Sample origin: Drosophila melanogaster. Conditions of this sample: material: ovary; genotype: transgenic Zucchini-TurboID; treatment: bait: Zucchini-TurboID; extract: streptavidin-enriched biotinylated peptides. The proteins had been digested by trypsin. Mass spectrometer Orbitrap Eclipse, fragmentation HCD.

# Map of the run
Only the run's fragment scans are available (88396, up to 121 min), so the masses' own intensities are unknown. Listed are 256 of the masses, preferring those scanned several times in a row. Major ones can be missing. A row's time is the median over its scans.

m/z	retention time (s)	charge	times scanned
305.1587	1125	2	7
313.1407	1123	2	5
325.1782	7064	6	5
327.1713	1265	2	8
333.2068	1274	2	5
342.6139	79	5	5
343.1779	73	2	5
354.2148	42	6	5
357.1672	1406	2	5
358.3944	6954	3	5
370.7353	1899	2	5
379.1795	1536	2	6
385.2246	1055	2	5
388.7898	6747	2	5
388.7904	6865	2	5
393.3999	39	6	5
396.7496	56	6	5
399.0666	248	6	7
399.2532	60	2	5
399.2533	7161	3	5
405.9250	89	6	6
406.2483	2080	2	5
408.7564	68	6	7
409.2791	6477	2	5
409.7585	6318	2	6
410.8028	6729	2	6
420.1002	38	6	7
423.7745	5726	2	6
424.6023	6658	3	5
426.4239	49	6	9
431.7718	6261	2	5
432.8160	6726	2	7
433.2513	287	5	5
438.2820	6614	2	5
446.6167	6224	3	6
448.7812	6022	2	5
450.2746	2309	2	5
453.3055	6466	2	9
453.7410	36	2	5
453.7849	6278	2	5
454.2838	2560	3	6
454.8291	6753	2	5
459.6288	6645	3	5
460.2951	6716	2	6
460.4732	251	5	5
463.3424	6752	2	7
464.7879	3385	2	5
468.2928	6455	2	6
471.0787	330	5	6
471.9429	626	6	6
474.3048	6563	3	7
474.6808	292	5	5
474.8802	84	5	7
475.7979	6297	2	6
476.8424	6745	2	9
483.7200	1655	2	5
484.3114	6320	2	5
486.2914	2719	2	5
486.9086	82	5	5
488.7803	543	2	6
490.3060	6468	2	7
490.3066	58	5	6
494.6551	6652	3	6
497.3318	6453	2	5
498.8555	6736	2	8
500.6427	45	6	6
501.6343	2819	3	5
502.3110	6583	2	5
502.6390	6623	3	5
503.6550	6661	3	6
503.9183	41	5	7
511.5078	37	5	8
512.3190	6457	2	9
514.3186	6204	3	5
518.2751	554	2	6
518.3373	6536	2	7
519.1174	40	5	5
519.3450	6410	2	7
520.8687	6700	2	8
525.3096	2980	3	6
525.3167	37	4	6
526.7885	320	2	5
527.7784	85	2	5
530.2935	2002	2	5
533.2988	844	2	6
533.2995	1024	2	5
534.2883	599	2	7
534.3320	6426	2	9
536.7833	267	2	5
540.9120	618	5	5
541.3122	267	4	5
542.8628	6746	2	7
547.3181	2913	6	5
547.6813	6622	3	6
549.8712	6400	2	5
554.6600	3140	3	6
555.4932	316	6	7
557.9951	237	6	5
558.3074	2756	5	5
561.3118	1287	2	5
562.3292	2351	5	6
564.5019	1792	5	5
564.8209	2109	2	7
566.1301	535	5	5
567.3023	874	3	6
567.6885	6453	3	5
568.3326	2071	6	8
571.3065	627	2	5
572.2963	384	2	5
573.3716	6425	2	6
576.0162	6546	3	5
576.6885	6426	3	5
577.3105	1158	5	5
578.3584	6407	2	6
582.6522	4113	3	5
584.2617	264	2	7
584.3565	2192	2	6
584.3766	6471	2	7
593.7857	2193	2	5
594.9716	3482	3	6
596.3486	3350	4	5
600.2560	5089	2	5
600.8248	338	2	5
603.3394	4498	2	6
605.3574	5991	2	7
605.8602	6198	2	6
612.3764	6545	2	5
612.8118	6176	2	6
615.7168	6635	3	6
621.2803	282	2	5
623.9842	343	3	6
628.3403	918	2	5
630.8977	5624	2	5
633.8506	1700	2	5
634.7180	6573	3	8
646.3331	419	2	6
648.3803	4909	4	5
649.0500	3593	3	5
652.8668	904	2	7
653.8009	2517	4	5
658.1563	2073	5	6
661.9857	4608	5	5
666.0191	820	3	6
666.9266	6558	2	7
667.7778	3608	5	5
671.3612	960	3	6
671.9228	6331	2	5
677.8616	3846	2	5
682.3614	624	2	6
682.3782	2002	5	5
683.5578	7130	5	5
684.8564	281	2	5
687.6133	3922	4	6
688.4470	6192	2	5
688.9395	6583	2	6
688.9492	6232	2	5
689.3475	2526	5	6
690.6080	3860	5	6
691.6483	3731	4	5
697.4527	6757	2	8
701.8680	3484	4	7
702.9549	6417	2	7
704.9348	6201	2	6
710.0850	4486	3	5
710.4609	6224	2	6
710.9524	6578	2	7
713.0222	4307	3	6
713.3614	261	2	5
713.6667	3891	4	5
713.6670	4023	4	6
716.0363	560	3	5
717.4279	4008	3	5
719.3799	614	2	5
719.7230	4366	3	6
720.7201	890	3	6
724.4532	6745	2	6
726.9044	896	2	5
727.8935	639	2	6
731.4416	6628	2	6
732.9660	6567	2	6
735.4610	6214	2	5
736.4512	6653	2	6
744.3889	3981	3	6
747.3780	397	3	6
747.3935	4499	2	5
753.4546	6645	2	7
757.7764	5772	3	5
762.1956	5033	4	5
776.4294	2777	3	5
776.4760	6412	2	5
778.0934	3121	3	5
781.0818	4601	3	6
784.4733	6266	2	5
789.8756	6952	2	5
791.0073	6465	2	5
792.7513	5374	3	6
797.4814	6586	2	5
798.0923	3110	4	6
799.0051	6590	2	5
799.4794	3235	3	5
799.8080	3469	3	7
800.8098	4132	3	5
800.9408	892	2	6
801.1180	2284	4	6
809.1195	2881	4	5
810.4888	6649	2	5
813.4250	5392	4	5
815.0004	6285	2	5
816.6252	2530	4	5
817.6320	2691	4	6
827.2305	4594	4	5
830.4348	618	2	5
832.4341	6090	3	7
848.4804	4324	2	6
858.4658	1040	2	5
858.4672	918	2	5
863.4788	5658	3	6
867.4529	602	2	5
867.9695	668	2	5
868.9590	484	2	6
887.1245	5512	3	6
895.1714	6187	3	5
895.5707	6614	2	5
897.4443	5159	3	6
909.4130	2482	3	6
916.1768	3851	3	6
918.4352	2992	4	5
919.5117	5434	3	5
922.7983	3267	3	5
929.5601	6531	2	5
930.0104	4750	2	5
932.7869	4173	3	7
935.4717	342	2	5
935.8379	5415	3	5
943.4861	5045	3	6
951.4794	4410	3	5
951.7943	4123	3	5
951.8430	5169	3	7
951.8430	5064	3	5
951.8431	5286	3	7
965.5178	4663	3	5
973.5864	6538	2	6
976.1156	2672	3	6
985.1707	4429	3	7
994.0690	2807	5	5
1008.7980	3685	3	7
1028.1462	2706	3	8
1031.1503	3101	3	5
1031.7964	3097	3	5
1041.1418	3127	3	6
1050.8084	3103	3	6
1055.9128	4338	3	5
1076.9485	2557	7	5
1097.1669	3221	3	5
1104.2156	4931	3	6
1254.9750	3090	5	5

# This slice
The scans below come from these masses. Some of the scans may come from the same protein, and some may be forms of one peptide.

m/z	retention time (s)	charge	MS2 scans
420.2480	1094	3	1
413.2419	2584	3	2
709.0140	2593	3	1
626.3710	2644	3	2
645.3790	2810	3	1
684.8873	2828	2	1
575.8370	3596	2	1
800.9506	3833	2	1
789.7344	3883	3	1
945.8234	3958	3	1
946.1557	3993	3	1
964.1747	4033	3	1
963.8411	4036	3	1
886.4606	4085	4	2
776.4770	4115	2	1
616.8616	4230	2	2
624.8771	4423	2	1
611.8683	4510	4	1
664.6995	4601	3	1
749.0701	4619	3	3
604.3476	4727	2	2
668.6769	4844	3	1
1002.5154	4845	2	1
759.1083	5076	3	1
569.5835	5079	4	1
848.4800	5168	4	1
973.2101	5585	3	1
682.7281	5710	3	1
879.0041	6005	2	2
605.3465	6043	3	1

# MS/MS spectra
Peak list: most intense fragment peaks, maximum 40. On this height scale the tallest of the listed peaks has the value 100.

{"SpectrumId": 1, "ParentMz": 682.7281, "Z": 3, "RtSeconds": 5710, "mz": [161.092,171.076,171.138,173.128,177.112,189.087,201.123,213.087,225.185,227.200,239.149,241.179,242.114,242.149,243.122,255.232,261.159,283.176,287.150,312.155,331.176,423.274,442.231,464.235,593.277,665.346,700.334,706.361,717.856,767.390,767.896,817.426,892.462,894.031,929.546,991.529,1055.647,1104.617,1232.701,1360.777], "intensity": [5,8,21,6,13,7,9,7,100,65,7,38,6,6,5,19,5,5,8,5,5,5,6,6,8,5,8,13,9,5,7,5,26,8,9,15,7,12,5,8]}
Matched peaks: 464.235 -> y4, 593.277 -> y5, 706.361 -> y6, 892.462 -> y8, 991.529 -> y9, 1104.617 -> y10, 1232.701 -> y11, 1360.777 -> y12, 894.031 -> y16++, 929.546 -> y17++, 189.087 -> b2, 1055.647 -> b10, 171.076 -> b2-H2O, 242.114 -> b3-H2O, 442.231 -> b5-H2O, 161.092 -> a2
Putative IDs:
1. STASILIQKLVSVLESTEK: 99%
Source protein: E3 ubiquitin-protein ligase Ufd4 (Ufd4, Q9VL06)

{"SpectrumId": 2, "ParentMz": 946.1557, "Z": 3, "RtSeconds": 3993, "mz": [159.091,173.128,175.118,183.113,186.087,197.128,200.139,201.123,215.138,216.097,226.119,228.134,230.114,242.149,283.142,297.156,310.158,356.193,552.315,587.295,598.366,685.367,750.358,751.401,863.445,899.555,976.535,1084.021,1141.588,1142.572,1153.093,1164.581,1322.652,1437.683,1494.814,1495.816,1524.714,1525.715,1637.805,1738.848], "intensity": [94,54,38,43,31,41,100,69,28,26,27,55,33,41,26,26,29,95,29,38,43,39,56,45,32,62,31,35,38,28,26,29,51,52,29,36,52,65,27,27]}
Matched peaks: 587.295 -> y5, 750.358 -> y6, 863.445 -> y7, 976.535 -> y8, 1164.581 -> y10, 1322.652 -> y12, 1437.683 -> y13, 1524.714 -> y14, 1637.805 -> y15, 1738.848 -> y16, 1084.021 -> y22++, 228.134 -> b2, 356.193 -> b3, 200.139 -> a2, 216.097 -> internal AGS, 1525.715 -> y14 M+1
Putative IDs:
1. NLQLSLAAAGSATLSDGTGMLIYHMATK via the M+1 peak: 90%
Source protein: Probable glutamine--tRNA ligase (GlnRS, Q9Y105)

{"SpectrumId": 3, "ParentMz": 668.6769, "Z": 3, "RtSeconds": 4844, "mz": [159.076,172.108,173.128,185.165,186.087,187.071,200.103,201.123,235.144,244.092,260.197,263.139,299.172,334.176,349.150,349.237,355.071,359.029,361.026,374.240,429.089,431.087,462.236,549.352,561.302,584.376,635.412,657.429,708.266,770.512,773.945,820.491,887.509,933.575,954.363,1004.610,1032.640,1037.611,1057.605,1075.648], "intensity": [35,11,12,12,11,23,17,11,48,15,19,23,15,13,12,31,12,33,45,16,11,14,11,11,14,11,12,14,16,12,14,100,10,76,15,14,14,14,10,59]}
Matched peaks: 260.197 -> y2, 635.412 -> y5, 820.491 -> y7, 933.575 -> y8, 1032.640 -> y9, 187.071 -> b2, 244.092 -> b3, 708.266 -> b7, 954.363 -> b9-H2O, 159.076 -> a2, 299.172 -> internal LGQ, 349.150 -> internal GQY, 462.236 -> internal LGQY
Putative IDs:
1. DAGFDMAYTVLGQYLVLK: 90%
Source protein: Barrier-to-autointegration factor (baf, Q9VLU0)
Looks chimeric with: YVAAYLLAVLGGK, charge 2, m/z 669.40; its peaks: 263.139 -> b2, 334.176 -> b3, 374.240 -> y4, 657.429 -> y7, 770.512 -> y8, 1004.610 -> y10, 1075.648 -> y11

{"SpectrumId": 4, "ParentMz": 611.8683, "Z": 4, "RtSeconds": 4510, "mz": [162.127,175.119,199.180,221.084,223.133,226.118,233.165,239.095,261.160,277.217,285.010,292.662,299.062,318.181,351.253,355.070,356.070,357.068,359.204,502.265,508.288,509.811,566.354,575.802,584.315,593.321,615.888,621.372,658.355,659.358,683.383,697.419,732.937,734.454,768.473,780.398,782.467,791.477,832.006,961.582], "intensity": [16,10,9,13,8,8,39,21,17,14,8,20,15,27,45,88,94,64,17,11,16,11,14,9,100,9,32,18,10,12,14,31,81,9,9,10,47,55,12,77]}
Matched peaks: 175.119 -> y1, 359.204 -> y3, 584.315 -> y5, 292.662 -> y5++, 683.383 -> y6, 509.811 -> b10++, 566.354 -> b11++, 615.888 -> b12++, 697.419 -> b13++, 732.937 -> b14++, 832.006 -> b16++
Putative IDs:
1. AVGIARIVHTLVYAVVVVPQPSR: 90%
Source protein: Microsomal glutathione S-transferase 1 (Mgstl-RA, E4NKK2)

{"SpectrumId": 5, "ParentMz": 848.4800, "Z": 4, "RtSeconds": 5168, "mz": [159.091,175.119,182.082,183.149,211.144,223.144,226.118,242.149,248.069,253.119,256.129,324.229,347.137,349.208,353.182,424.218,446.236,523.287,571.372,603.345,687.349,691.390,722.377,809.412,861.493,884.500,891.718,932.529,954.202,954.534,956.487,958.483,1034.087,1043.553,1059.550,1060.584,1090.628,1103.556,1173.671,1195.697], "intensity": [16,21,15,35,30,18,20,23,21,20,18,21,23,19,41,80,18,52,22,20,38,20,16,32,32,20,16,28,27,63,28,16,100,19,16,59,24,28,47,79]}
Matched peaks: 603.345 -> y5, 1059.550 -> y9, 1034.087 -> y19++, 1090.628 -> y20++, 1195.697 -> y22++, 248.069 -> b2, 347.137 -> b3, 687.349 -> b7, 242.149 -> internal IAG, 324.229 -> internal PIL, 159.091 -> imm. W
Putative IDs:
1. SC[Carbamidomethyl]VIAGVVSQPILPTASALRLVVGNWVLQSQK: 90%
Source protein: E3 ubiquitin-protein ligase Ufd4 (Ufd4, Q9VL06)

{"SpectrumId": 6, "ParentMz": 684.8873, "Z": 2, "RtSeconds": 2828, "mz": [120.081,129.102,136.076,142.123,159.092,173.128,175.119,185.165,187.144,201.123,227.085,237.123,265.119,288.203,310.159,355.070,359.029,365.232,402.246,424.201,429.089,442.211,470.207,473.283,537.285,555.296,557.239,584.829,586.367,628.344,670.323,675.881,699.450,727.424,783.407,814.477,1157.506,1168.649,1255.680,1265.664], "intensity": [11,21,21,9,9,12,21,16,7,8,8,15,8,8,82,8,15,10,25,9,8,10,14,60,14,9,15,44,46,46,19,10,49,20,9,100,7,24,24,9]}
Matched peaks: 175.119 -> y1, 288.203 -> y2, 402.246 -> y3, 473.283 -> y4, 586.367 -> y5, 699.450 -> y6, 814.477 -> y7, 1168.649 -> y8, 584.829 -> y8++, 1255.680 -> y9, 628.344 -> y9++, 201.123 -> b2, 555.296 -> b3, 670.323 -> b4, 783.407 -> b5, 537.285 -> b3-H2O, 173.128 -> a2, 675.881 -> prec-H2O++, 424.201 -> internal SK[Biotin]-H2O, 442.211 -> internal SK[Biotin], 470.207 -> internal K[Biotin]D, 557.239 -> internal SK[Biotin]D
Putative IDs:
1. ISK[Biotin]DLLANLR: 90%
Source protein: E3 ubiquitin-protein ligase Ufd4 (Ufd4, Q9VL06)

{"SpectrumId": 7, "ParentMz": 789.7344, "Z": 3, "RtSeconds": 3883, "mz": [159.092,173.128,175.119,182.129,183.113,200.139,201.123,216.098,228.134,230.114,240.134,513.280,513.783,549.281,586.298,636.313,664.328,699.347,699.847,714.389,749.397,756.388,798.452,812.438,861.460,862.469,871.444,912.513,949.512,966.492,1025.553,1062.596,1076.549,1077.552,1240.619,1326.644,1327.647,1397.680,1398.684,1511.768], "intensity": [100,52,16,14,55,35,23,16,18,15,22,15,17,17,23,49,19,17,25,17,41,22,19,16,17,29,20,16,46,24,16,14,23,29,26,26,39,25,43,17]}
Matched peaks: 175.119 -> y1, 549.281 -> y4, 636.313 -> y5, 749.397 -> y6, 949.512 -> y8, 1062.596 -> y9
Putative IDs:
1. SSDAAASPQSISTTISLLSTLC[Carbamidomethyl]R via the M+1 peak: 90%
Source protein: E3 ubiquitin-protein ligase Ufd4 (Ufd4, Q9VL06)

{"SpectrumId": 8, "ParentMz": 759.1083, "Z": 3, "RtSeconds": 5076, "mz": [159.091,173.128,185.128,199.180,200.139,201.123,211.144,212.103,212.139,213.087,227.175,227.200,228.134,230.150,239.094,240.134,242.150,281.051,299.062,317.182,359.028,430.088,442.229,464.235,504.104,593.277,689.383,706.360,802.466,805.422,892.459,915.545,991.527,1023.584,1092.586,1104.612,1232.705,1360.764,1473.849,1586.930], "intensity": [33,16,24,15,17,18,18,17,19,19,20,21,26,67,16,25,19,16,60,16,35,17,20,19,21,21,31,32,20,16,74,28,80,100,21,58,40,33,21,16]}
Relative to scan 1, the neutral mass is about 229.14 Da heavier. The peaks in common include that scan's y4, y5, y6, y8, y9, y10, y11 and y12.
Matched peaks: 464.235 -> y4, 593.277 -> y5, 706.360 -> y6, 805.422 -> y7, 892.459 -> y8, 991.527 -> y9, 1104.612 -> y10, 1232.705 -> y11, 1360.764 -> y12, 1473.849 -> y13, 1586.930 -> y14, 1023.584 -> y19++, 230.150 -> b2, 317.182 -> b3, 159.091 -> b3++, 689.383 -> b7, 802.466 -> b8, 915.545 -> b9, 212.139 -> b2-H2O, 173.128 -> internal SI-CO, 199.180 -> internal IL-CO, 201.123 -> internal SI, 227.175 -> internal IL, 242.150 -> internal IQ
Putative IDs:
1. TKSTASILIQKLVSVLESTEK: 99%
Source protein: E3 ubiquitin-protein ligase Ufd4 (Ufd4, Q9VL06)

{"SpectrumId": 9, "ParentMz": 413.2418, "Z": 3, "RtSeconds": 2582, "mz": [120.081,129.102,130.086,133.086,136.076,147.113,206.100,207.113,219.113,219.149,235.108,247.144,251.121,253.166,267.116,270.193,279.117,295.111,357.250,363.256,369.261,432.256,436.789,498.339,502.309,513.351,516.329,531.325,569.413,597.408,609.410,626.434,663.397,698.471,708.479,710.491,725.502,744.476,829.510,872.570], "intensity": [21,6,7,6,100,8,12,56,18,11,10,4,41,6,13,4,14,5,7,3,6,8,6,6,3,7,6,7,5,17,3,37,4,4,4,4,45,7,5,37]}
Matched peaks: 147.113 -> y1, 357.250 -> y3, 513.351 -> y4, 626.434 -> y5, 725.502 -> y6, 363.256 -> y6++, 872.570 -> y7, 436.789 -> y7++, 502.309 -> y8++, 235.108 -> b2, 129.102 -> y1-H2O, 130.086 -> y1-NH3, 609.410 -> y5-NH3, 708.479 -> y6-NH3, 207.113 -> a2, 219.149 -> internal FV-CO, 247.144 -> internal FV, 251.121 -> internal MF-CO, 267.116 -> internal YM-CO, 270.193 -> internal LR, 279.117 -> internal MF, 295.111 -> internal YM, 369.261 -> internal VLR, 516.329 -> internal FVLR, 120.081 -> imm. F, 136.076 -> imm. Y
Putative IDs:
1. AYMFVLRPIK: 99%
Source protein: Protein-lysine N-methyltransferase SMYD4 (Smyd4-4, Q7KMH5)

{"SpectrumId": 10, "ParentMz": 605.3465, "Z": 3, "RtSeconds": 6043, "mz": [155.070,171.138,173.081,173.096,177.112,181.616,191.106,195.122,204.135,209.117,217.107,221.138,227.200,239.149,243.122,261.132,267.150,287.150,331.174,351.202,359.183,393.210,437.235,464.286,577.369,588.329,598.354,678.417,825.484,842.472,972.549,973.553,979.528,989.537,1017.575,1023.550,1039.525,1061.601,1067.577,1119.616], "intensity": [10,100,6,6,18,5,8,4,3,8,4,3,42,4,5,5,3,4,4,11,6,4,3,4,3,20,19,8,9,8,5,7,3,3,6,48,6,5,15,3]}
Matched peaks: 204.135 -> y2, 351.202 -> y3, 464.286 -> y4, 577.369 -> y5, 678.417 -> y6, 825.484 -> y7, 972.549 -> y8, 1119.616 -> y9, 598.354 -> b5, 842.472 -> b7, 989.537 -> b8
Putative IDs:
1. [Carbamidomethyl]-KLEAVPFFFTLIFGK: 45%
2. K[Carbamidomethyl]LEAVPFFFTLIFGK: 20%
The peaks do not settle the modification site.
Source protein: EG:22E5.5 protein (EG:22E5.5, Q7K7B5), if the peptide is right

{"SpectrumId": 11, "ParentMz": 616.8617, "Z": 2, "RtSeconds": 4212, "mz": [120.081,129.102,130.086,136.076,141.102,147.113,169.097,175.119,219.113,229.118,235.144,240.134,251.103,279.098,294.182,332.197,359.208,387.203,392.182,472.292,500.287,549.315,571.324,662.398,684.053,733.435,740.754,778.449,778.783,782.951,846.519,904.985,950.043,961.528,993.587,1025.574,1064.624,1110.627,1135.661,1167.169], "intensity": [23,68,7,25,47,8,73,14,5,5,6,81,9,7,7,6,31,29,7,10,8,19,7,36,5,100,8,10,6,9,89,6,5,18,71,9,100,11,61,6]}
Matched peaks: 175.119 -> y1, 549.315 -> y4, 662.398 -> y5, 733.435 -> y6, 846.519 -> y7, 993.587 -> y8, 1064.624 -> y9, 1135.661 -> y10, 169.097 -> b2, 240.134 -> b3, 387.203 -> b4, 500.287 -> b5, 571.324 -> b6, 141.102 -> a2, 359.208 -> a4, 472.292 -> a5, 219.113 -> internal AF, 332.197 -> internal AFL, 120.081 -> imm. F
Putative IDs:
1. PAAFLAINLFR: 99%
Source protein: Microsomal glutathione S-transferase 1 (Mgstl-RA, E4NKK2)

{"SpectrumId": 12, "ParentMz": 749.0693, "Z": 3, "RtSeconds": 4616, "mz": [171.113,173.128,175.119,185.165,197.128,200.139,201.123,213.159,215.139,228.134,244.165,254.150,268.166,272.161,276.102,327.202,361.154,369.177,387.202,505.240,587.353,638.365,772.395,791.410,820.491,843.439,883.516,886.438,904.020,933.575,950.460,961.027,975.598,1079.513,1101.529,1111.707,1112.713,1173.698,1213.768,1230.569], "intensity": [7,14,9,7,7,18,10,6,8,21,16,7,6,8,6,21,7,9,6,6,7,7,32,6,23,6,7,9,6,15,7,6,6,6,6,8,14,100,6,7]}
Matched peaks: 820.491 -> y7, 933.575 -> y8
Putative IDs:
1. LKDAGFDMAYTVLGQYLVLK: 60%
Source protein: Barrier-to-autointegration factor (baf, Q9VLU0), if the peptide is right

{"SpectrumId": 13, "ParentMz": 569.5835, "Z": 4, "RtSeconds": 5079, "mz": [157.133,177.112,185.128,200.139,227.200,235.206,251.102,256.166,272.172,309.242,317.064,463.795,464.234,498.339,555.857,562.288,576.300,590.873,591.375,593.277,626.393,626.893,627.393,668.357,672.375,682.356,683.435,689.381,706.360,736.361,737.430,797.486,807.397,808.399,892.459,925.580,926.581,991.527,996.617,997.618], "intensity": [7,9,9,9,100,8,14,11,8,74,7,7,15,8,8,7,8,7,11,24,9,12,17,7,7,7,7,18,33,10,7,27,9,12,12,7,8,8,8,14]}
Same neutral mass as scan 8, at another charge and at about the same time. The peaks in common include that scan's b7, y4, y5, y6, y8 and y9.
Matched peaks: 464.234 -> y4, 593.277 -> y5, 706.360 -> y6, 892.459 -> y8, 991.527 -> y9, 737.430 -> y13++, 576.300 -> b6, 689.381 -> b7, 672.375 -> y12-NH3++
Putative IDs:
1. TKSTASILIQKLVSVLESTEK: 90%
Source protein: E3 ubiquitin-protein ligase Ufd4 (Ufd4, Q9VL06)
Looks chimeric with: DYSRTIAGKEQLLIAAIAKGLEIIPR, charge 5, m/z 568.73; its peaks: 272.172 -> y2, 498.339 -> y4, 736.361 -> b6, 797.486 -> y7, 807.397 -> b7, 925.580 -> y8, 996.617 -> y9

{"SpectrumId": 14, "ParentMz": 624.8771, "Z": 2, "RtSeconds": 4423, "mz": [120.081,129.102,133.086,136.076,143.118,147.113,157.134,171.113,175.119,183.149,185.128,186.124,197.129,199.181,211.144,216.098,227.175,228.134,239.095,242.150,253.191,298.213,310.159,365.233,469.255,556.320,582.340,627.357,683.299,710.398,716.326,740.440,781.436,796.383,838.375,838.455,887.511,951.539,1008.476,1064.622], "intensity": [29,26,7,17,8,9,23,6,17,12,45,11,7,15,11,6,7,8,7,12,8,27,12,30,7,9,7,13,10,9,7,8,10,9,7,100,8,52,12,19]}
Matched peaks: 175.119 -> y1, 469.255 -> y3, 582.340 -> y4, 710.398 -> y5, 781.436 -> y6, 838.455 -> y7, 951.539 -> y8, 1064.622 -> y9, 185.128 -> b2, 298.213 -> b3, 157.134 -> a2, 143.118 -> internal LG-CO, 171.113 -> internal LG, 199.181 -> internal LL-CO, 227.175 -> internal LL, 242.150 -> internal QL, 120.081 -> imm. F
Putative IDs:
1. ALLLGAQLFFR: 99%
Source protein: Putative ATP-dependent RNA helicase BoYb (BoYb, Q9VNP5)

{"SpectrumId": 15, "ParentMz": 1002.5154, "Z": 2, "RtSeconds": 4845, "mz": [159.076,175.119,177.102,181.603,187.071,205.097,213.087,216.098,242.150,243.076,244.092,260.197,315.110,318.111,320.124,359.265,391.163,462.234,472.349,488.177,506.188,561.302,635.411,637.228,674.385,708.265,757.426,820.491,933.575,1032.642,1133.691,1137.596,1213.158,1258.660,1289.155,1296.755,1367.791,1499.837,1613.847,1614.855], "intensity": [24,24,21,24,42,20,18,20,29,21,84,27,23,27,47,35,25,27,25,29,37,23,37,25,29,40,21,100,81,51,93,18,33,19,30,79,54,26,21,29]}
Same neutral mass as scan 3, in a different charge state and at about the same time. The peaks in common include that scan's b2, b3, b7, y2, y5, y7, y8 and y9.
Matched peaks: 260.197 -> y2, 359.265 -> y3, 472.349 -> y4, 635.411 -> y5, 820.491 -> y7, 933.575 -> y8, 1032.642 -> y9, 1133.691 -> y10, 1296.755 -> y11, 1367.791 -> y12, 1613.847 -> y14, 187.071 -> b2, 244.092 -> b3, 391.163 -> b4, 506.188 -> b5, 637.228 -> b6, 708.265 -> b7, 488.177 -> b5-H2O, 159.076 -> a2, 216.098 -> a3, 177.102 -> internal GF-CO, 205.097 -> internal GF, 318.111 -> internal DMA, 320.124 -> internal GFD, 462.234 -> internal LGQY, 1614.855 -> y14 M+1
Putative IDs:
1. DAGFDMAYTVLGQYLVLK: 99%
Source protein: Barrier-to-autointegration factor (baf, Q9VLU0)

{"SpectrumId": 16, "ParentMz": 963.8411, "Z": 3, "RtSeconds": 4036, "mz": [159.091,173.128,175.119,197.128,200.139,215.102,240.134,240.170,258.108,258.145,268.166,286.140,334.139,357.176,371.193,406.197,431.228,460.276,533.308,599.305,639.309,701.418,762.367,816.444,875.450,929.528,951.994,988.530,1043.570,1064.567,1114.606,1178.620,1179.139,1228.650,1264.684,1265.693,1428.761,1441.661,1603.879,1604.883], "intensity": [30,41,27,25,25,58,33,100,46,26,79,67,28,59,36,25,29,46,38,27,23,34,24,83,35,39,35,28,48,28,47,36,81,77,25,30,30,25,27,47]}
Matched peaks: 460.276 -> y4, 701.418 -> y6, 816.444 -> y7, 929.528 -> y8, 1043.570 -> y9, 1114.606 -> y10, 1228.650 -> y11, 1428.761 -> y13, 1064.567 -> y19++, 215.102 -> b2, 286.140 -> b3, 357.176 -> b4, 599.305 -> b6, 762.367 -> b7, 875.450 -> b8, 988.530 -> b9, 258.145 -> a3, 258.108 -> internal DAA, 371.193 -> internal DAAL, 406.197 -> internal LEY
Putative IDs:
1. VDAALEYLLKC[Carbamidomethyl]GQSLNANIDLQALEK: 99%
Source protein: Probable glutamine--tRNA ligase (GlnRS, Q9Y105)

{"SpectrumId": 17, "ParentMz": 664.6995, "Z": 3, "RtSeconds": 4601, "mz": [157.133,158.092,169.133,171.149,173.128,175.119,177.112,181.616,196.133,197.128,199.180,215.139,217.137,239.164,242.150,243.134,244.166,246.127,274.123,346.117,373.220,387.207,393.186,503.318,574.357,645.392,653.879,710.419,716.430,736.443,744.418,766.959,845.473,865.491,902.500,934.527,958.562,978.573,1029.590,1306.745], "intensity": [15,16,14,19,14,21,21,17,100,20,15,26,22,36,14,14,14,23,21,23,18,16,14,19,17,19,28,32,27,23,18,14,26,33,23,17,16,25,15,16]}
Matched peaks: 503.318 -> y5, 574.357 -> y6, 645.392 -> y7, 716.430 -> y8, 845.473 -> y9, 958.562 -> y10, 1029.590 -> y11, 215.139 -> y4-NH3++, 171.149 -> a2, 242.150 -> internal AGL
Putative IDs:
1. VVC[Carbamidomethyl]LGSSFIALEAAAGLVSK: 90%
Source protein: EG:22E5.5 protein (EG:22E5.5, Q7K7B5)

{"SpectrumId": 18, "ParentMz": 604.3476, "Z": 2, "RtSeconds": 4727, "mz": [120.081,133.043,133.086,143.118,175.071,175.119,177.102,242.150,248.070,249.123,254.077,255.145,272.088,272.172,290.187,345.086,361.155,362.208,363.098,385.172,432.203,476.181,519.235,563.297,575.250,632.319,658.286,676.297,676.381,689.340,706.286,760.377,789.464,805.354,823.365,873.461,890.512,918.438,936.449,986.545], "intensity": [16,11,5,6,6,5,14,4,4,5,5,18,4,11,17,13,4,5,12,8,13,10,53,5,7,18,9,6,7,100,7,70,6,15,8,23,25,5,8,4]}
Matched peaks: 175.119 -> y1, 563.297 -> y5, 676.381 -> y6, 789.464 -> y7, 890.512 -> y8, 177.102 -> a1, 290.187 -> a2, 120.081 -> imm. F
Putative IDs:
1. [Carbamidomethyl]-FLTLLMASVR: 70%
Source protein: Elongator complex protein 4 (Elp4, Q9VMQ7), if the peptide is right

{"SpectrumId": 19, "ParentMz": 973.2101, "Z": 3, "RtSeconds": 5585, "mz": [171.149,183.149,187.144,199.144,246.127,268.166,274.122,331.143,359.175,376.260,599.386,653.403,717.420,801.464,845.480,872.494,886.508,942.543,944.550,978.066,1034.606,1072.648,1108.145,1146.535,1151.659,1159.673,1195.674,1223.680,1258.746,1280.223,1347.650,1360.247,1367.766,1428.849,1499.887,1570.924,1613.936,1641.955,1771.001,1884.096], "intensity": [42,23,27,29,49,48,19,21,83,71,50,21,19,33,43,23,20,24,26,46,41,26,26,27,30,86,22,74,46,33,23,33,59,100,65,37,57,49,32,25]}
Against scan 17, the neutral mass is about 925.53 Da heavier. Shifted by that mass: scan 17's y5 to 1428.849 (y14 here), y6 to 1499.887 (y15 here), y7 to 1570.924 (y16 here), y8 to 1641.955 (y17 here), y9 to 1771.001 (y18 here).
Matched peaks: 717.420 -> y7, 845.480 -> y8, 944.550 -> y9, 1072.648 -> y10, 1159.673 -> y11, 1258.746 -> y12, 1428.849 -> y14, 1499.887 -> y15, 1570.924 -> y16, 1641.955 -> y17, 1771.001 -> y18, 1884.096 -> y19, 942.543 -> y19++, 978.066 -> y20++, 1034.606 -> y21++, 1108.145 -> y22++, 1151.659 -> y23++, 1223.680 -> y25++, 1280.223 -> y26++, 1360.247 -> y27++, 199.144 -> b2, 359.175 -> b3, 171.149 -> a2, 246.127 -> internal C[Carbamidomethyl]L-CO, 274.122 -> internal C[Carbamidomethyl]L, 331.143 -> internal C[Carbamidomethyl]LG
Putative IDs:
1. VVC[Carbamidomethyl]LGSSFIALEAAAGLVSKVQSVTVVGR: 99%
Source protein: EG:22E5.5 protein (EG:22E5.5, Q7K7B5)

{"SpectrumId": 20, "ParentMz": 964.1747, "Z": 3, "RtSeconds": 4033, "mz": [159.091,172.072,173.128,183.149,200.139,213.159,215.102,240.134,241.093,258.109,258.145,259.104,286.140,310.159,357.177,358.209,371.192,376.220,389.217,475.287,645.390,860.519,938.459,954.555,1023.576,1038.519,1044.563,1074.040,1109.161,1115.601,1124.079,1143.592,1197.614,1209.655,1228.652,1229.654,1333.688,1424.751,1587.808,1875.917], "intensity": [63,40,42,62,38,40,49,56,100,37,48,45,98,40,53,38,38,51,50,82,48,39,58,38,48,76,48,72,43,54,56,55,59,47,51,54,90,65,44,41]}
Matched peaks: 1228.652 -> y11, 215.102 -> b2, 286.140 -> b3, 357.177 -> b4, 1333.688 -> b12, 258.145 -> a3, 1229.654 -> y11 M+1
Putative IDs:
1. VDAALEYLLKC[Carbamidomethyl]GQSLNANIDLQALEK via the M+1 peak: 55%
Source protein: Probable glutamine--tRNA ligase (GlnRS, Q9Y105), if the peptide is right

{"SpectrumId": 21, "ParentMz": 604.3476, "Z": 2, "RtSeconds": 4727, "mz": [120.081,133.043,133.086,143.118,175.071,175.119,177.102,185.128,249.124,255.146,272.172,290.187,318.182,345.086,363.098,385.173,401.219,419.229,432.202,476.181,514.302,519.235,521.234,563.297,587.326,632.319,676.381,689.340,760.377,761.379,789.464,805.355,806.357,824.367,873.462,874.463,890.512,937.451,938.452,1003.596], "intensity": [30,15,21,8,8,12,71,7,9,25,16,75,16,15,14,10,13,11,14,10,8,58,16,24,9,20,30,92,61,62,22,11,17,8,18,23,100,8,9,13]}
Matched peaks: 175.119 -> y1, 563.297 -> y5, 676.381 -> y6, 789.464 -> y7, 890.512 -> y8, 1003.596 -> y9, 318.182 -> b2, 419.229 -> b3, 401.219 -> b3-H2O, 514.302 -> b4-H2O, 177.102 -> a1, 290.187 -> a2, 120.081 -> imm. F
Putative IDs:
1. [Carbamidomethyl]-FLTLLMASVR: 80%
Source protein: Elongator complex protein 4 (Elp4, Q9VMQ7), if the peptide is right

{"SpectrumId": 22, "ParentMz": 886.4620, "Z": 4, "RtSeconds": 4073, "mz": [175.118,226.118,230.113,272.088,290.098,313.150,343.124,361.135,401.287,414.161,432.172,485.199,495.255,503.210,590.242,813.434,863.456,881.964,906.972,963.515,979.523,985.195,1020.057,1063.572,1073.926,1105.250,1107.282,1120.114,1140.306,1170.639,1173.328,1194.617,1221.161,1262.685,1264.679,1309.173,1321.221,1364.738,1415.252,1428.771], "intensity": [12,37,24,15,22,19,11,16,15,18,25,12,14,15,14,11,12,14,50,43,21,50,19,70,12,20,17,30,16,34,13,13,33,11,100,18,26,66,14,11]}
Matched peaks: 175.118 -> y1, 401.287 -> y3, 863.456 -> y15++, 906.972 -> y16++, 963.515 -> y17++, 1020.057 -> y18++, 1063.572 -> y19++, 1120.114 -> y20++, 1170.639 -> y21++, 1221.161 -> y22++, 1264.679 -> y23++, 1321.221 -> y24++, 1364.738 -> y25++, 1428.771 -> y26++, 985.195 -> y27+++, 290.098 -> b3, 361.135 -> b4, 432.172 -> b5, 503.210 -> b6, 590.242 -> b7, 272.088 -> b3-H2O, 343.124 -> b4-H2O, 414.161 -> b5-H2O, 485.199 -> b6-H2O, 881.964 -> prec-H2O++++, 226.118 -> internal PQ, 230.113 -> internal AAS, 313.150 -> internal SPQ
Putative IDs:
1. SSDAAASPQSISTTISLLSTLC[Carbamidomethyl]RGSPSITHDILR: 99%
Source protein: E3 ubiquitin-protein ligase Ufd4 (Ufd4, Q9VL06)

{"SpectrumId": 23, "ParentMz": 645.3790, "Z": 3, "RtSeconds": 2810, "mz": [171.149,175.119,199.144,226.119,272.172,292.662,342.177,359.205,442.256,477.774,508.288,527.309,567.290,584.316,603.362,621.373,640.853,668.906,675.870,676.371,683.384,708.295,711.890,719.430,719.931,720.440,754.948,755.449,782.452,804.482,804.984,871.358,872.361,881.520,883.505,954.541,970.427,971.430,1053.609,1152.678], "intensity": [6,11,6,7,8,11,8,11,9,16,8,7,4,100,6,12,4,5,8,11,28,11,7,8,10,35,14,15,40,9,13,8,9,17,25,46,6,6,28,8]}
Matched peaks: 175.119 -> y1, 359.205 -> y3, 584.316 -> y5, 292.662 -> y5++, 683.384 -> y6, 782.452 -> y7, 881.520 -> y8, 508.288 -> b4, 621.373 -> b5, 720.440 -> b6, 883.505 -> b7, 442.256 -> b7++, 954.541 -> b8, 477.774 -> b8++, 1053.609 -> b9, 527.309 -> b9++, 1152.678 -> b10, 342.177 -> y3-NH3, 567.290 -> y5-NH3, 755.449 -> y14-H2O++, 603.362 -> b5-H2O, 171.149 -> internal VV-CO, 199.144 -> internal VV, 226.119 -> internal PQ
Putative IDs:
1. IVH[Carbamidomethyl]TLVYAVVVVPQPSR: 50%
2. [Carbamidomethyl]-IVHTLVYAVVVVPQPSR: 15%
The peaks do not settle the modification site.
Source protein: Microsomal glutathione S-transferase 1 (Mgstl-RA, E4NKK2), if the peptide is right

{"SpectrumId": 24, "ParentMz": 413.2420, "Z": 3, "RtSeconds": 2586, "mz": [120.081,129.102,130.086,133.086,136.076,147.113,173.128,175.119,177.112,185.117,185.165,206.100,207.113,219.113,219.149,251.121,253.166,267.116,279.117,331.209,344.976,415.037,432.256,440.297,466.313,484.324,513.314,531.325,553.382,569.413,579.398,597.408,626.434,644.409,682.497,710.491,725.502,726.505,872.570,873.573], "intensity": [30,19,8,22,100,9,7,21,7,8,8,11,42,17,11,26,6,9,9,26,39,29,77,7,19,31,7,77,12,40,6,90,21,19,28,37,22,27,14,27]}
The same precursor as scan 9 and at about the same time. Shared peaks include that scan's y1, y5, y6 and y7.
Matched peaks: 147.113 -> y1, 626.434 -> y5, 725.502 -> y6, 872.570 -> y7, 129.102 -> y1-H2O, 130.086 -> y1-NH3, 207.113 -> a2, 466.313 -> internal VLRP, 120.081 -> imm. F, 136.076 -> imm. Y
Putative IDs:
1. AYMFVLRPIK: 90%
Source protein: Protein-lysine N-methyltransferase SMYD4 (Smyd4-4, Q7KMH5)

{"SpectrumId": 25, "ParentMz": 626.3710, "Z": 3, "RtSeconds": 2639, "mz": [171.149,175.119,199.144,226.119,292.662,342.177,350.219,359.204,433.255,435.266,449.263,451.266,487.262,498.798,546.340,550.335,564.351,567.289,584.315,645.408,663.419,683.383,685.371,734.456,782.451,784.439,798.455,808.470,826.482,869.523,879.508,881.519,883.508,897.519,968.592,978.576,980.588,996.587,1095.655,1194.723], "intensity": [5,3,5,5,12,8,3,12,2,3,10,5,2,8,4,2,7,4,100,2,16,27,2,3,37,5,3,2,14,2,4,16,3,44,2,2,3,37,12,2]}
Against scan 4, this peptide measures about 567.35 Da lighter. Shared peaks include scan 4's y1, y3, y5, y5++ and y6. Moved by the same mass, divided by the ion's charge: that scan's b14++ to 449.263 (b8++ here).
Matched peaks: 175.119 -> y1, 359.204 -> y3, 487.262 -> y4, 584.315 -> y5, 292.662 -> y5++, 683.383 -> y6, 782.451 -> y7, 881.519 -> y8, 980.588 -> y9, 350.219 -> b3, 451.266 -> b4, 564.351 -> b5, 663.419 -> b6, 826.482 -> b7, 897.519 -> b8, 449.263 -> b8++, 996.587 -> b9, 498.798 -> b9++, 1095.655 -> b10, 1194.723 -> b11, 342.177 -> y3-NH3, 567.289 -> y5-NH3, 433.255 -> b4-H2O, 546.340 -> b5-H2O, 645.408 -> b6-H2O, 879.508 -> b8-H2O, 978.576 -> b9-H2O, 869.523 -> a8, 968.592 -> a9, 171.149 -> internal VV-CO, 199.144 -> internal VV, 226.119 -> internal PQ
Putative IDs:
1. IVHTLVYAVVVVPQPSR: 99%
Source protein: Microsomal glutathione S-transferase 1 (Mgstl-RA, E4NKK2)

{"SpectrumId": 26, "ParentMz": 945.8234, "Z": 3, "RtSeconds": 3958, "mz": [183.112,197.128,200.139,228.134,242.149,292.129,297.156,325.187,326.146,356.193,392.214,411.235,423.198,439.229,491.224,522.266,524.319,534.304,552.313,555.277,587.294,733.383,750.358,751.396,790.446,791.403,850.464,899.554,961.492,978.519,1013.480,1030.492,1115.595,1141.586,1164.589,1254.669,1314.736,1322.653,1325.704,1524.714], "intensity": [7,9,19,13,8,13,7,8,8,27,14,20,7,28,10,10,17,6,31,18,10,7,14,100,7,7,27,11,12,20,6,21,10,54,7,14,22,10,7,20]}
Matched peaks: 587.294 -> y5, 750.358 -> y6, 1164.589 -> y10, 1322.653 -> y12, 1524.714 -> y14, 228.134 -> b2, 356.193 -> b3, 200.139 -> a2
Putative IDs:
1. NLQLSLAAAGSATLSDGTGMLIYHMATK: 90%
Source protein: Probable glutamine--tRNA ligase (GlnRS, Q9Y105)

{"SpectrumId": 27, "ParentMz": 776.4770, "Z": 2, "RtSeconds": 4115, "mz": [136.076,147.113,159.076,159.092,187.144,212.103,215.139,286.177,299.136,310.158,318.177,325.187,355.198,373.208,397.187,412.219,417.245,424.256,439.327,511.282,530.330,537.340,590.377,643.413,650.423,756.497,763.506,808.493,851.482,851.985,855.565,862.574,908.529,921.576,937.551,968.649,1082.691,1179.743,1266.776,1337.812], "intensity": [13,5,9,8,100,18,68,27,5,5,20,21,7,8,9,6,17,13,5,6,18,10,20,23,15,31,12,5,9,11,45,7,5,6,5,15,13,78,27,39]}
Matched peaks: 147.113 -> y1, 318.177 -> y3, 417.245 -> y4, 530.330 -> y5, 643.413 -> y6, 756.497 -> y7, 855.565 -> y8, 968.649 -> y9, 1082.691 -> y10, 1179.743 -> y11, 590.377 -> y11++, 1266.776 -> y12, 1337.812 -> y13, 215.139 -> b2, 286.177 -> b3, 373.208 -> b4, 355.198 -> b4-H2O, 187.144 -> a2, 159.076 -> internal AS, 212.103 -> internal PN, 299.136 -> internal SPN, 325.187 -> internal PNI, 412.219 -> internal SPNI, 424.256 -> internal PNIV, 439.327 -> internal IVIL, 537.340 -> internal PNIVI, 650.423 -> internal PNIVIL
Putative IDs:
1. TLASPNIVILLVGNK: 99%
Source protein: small monomeric GTPase (Rab4-RB, B5RJE3)

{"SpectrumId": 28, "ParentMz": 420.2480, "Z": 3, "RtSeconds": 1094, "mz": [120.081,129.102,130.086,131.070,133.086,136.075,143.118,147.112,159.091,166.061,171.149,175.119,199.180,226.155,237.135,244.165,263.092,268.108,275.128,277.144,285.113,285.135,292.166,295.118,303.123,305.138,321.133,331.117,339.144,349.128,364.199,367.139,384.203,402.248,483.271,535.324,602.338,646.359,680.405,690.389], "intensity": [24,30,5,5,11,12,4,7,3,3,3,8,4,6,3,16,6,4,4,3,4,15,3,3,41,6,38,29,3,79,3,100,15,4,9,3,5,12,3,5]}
Matched peaks: 147.112 -> y1, 244.165 -> y2, 535.324 -> y4, 285.135 -> b2, 384.203 -> b3, 483.271 -> b4, 129.102 -> y1-H2O, 130.086 -> y1-NH3, 226.155 -> y2-H2O, 646.359 -> y5-NH3, 120.081 -> imm. F, 136.075 -> imm. Y
Putative IDs:
1. FHVVLQYKPK: 99%
Source protein: FI19710p1 (CG7706-RA, H9ZJL7)

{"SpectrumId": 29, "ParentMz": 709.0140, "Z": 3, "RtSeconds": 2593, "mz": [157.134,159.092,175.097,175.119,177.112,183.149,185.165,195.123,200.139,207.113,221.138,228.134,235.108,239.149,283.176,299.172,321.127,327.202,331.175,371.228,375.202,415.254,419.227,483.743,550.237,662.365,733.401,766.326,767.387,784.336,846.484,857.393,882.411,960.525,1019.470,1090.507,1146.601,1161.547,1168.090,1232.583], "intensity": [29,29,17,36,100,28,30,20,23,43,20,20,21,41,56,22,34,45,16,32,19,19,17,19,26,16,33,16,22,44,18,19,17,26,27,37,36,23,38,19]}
Matched peaks: 175.119 -> y1, 767.387 -> y6, 882.411 -> y7, 1019.470 -> y8, 1090.507 -> y9, 1161.547 -> y10, 1232.583 -> y11, 857.393 -> y15++, 299.172 -> b3, 157.134 -> a2, 375.202 -> internal INF
Putative IDs:
1. AININFGYAAAHDGVC[Carbamidomethyl]YLR: 99%
Source protein: Probable glutamine--tRNA ligase (GlnRS, Q9Y105)
Looks chimeric with: FSPNHSNPIIVSC[Carbamidomethyl]GWDRTVKVWNLANC[Carbamidomethyl]KLK, charge 5, m/z 708.97; its peaks: 235.108 -> b2, 662.365 -> y5, 733.401 -> y6, 784.336 -> b7, 846.484 -> y7, 960.525 -> y8, 1146.601 -> y9

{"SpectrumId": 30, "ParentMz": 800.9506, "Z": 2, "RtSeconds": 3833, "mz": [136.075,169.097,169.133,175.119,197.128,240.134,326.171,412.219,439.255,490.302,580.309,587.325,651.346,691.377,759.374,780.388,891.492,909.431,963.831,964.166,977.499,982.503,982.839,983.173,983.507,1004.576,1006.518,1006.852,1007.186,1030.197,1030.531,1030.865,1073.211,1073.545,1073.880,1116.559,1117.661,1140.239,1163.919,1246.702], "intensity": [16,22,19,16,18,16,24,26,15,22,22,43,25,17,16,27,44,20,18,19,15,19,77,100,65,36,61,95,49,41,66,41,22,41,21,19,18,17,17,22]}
Matched peaks: 490.302 -> y4, 691.377 -> y6, 891.492 -> y8, 1004.576 -> y9, 1117.661 -> y10, 1246.702 -> y11
Putative IDs:
1. ASPVELLSLSNPVFK: 90%
Source protein: Microsomal glutathione S-transferase 1 (Mgstl-RA, E4NKK2)

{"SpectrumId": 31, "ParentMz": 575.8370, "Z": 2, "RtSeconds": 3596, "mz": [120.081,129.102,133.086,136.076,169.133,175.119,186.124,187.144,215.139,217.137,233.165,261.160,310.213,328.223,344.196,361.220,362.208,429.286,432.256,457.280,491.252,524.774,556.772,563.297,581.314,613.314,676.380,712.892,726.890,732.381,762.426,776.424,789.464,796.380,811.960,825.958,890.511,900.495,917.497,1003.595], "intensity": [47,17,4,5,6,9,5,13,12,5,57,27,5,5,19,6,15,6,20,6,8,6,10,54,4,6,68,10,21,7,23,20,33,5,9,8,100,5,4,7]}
Matched peaks: 175.119 -> y1, 361.220 -> y3, 432.256 -> y4, 563.297 -> y5, 676.380 -> y6, 789.464 -> y7, 890.511 -> y8, 1003.595 -> y9, 261.160 -> b2, 362.208 -> b3, 344.196 -> b3-H2O, 457.280 -> b4-H2O, 233.165 -> a2, 187.144 -> internal LT-CO, 215.139 -> internal LT, 310.213 -> internal LTL-H2O, 328.223 -> internal LTL, 120.081 -> imm. F
Putative IDs:
1. FLTLLMASVR: 99%
Source protein: Elongator complex protein 4 (Elp4, Q9VMQ7)

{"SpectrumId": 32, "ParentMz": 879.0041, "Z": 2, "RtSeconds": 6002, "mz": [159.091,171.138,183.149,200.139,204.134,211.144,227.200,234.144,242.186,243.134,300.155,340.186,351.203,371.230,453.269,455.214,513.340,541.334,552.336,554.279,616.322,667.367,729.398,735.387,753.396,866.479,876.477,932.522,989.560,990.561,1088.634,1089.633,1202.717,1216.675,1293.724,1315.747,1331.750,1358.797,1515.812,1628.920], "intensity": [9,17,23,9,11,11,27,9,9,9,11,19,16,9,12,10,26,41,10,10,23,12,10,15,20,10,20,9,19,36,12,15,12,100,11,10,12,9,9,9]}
Matched peaks: 204.134 -> y2, 351.203 -> y3, 1216.675 -> y10, 1315.747 -> y11, 1515.812 -> y13, 1628.920 -> y14, 242.186 -> b2, 371.230 -> b3, 541.334 -> b5, 932.522 -> b8, 1293.724 -> b11, 513.340 -> a5, 300.155 -> internal EAV, 753.396 -> internal PFFFTL
Putative IDs:
1. KLEAVPFFFTLIFGK: 99%
Source protein: EG:22E5.5 protein (EG:22E5.5, Q7K7B5)

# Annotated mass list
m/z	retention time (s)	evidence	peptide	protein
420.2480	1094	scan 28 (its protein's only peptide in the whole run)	FHVVLQYKPK	FI19710p1 (H9ZJL7) (rests on one peptide)
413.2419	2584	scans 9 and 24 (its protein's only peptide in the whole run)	AYMFVLRPIK	Smyd4-4 (rests on one peptide)
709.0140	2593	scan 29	AININFGYAAAHDGVC[Carbamidomethyl]YLR	GlnRS
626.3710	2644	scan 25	IVHTLVYAVVVVPQPSR	Mgstl-RA
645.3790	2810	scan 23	IVH[Carbamidomethyl]TLVYAVVVVPQPSR (only a guess)	Mgstl-RA, if the peptide is right
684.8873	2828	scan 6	ISK[Biotin]DLLANLR	Ufd4
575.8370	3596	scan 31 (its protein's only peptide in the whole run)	FLTLLMASVR	Elp4 (rests on one peptide)
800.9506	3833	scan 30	ASPVELLSLSNPVFK	Mgstl-RA
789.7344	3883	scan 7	SSDAAASPQSISTTISLLSTLC[Carbamidomethyl]R via the M+1 peak	Ufd4
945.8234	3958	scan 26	NLQLSLAAAGSATLSDGTGMLIYHMATK	GlnRS
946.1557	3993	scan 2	NLQLSLAAAGSATLSDGTGMLIYHMATK via the M+1 peak	GlnRS
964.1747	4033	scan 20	VDAALEYLLKC[Carbamidomethyl]GQSLNANIDLQALEK via the M+1 peak (uncertain)	GlnRS, if the peptide is right
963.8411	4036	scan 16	VDAALEYLLKC[Carbamidomethyl]GQSLNANIDLQALEK	GlnRS
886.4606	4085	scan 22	SSDAAASPQSISTTISLLSTLC[Carbamidomethyl]RGSPSITHDILR	Ufd4
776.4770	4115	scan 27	TLASPNIVILLVGNK	Rab4-RB
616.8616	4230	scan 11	PAAFLAINLFR	Mgstl-RA
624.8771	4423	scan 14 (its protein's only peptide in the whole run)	ALLLGAQLFFR	BoYb (rests on one peptide)
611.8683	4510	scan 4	AVGIARIVHTLVYAVVVVPQPSR	Mgstl-RA
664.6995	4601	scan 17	VVC[Carbamidomethyl]LGSSFIALEAAAGLVSK	EG:22E5.5
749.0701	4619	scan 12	LKDAGFDMAYTVLGQYLVLK (uncertain)	baf, if the peptide is right
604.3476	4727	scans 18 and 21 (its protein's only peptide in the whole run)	[Carbamidomethyl]-FLTLLMASVR (uncertain)	Elp4, if the peptide is right (rests on one peptide)
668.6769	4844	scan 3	DAGFDMAYTVLGQYLVLK	baf
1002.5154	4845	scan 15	DAGFDMAYTVLGQYLVLK	baf
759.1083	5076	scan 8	TKSTASILIQKLVSVLESTEK	Ufd4
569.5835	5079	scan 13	TKSTASILIQKLVSVLESTEK	Ufd4
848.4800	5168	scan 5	SC[Carbamidomethyl]VIAGVVSQPILPTASALRLVVGNWVLQSQK	Ufd4
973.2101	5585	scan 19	VVC[Carbamidomethyl]LGSSFIALEAAAGLVSKVQSVTVVGR	EG:22E5.5
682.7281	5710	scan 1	STASILIQKLVSVLESTEK	Ufd4
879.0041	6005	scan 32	KLEAVPFFFTLIFGK	EG:22E5.5
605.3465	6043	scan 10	[Carbamidomethyl]-KLEAVPFFFTLIFGK (only a guess)	EG:22E5.5, if the peptide is right

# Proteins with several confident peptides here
- Scans 1, 5, 6, 7, 8, 13 and 22: 6 peptides of E3 ubiquitin-protein ligase Ufd4 (Ufd4, Q9VL06). These scans cover residues 291-324, 785-816, 1015-1035 and 1614-1623 of its 2727 residues.
- Scans 2, 16, 26 and 29: 3 peptides of Probable glutamine--tRNA ligase (GlnRS, Q9Y105). These scans cover residues 32-59, 86-111 and 286-304 of its 778 residues. Scan 20 may belong here too.
- Scans 4, 11, 25 and 30: 4 peptides of Microsomal glutathione S-transferase 1 (Mgstl-RA, E4NKK2). These scans cover residues 35-49 and 128-161 of its 185 residues. Scan 23 may belong here too.
- Scans 17, 19 and 32: 3 peptides of EG:22E5.5 protein (EG:22E5.5, Q7K7B5). These scans cover residues 393-421 and 565-579 of its 665 residues. Scan 10 may belong here too.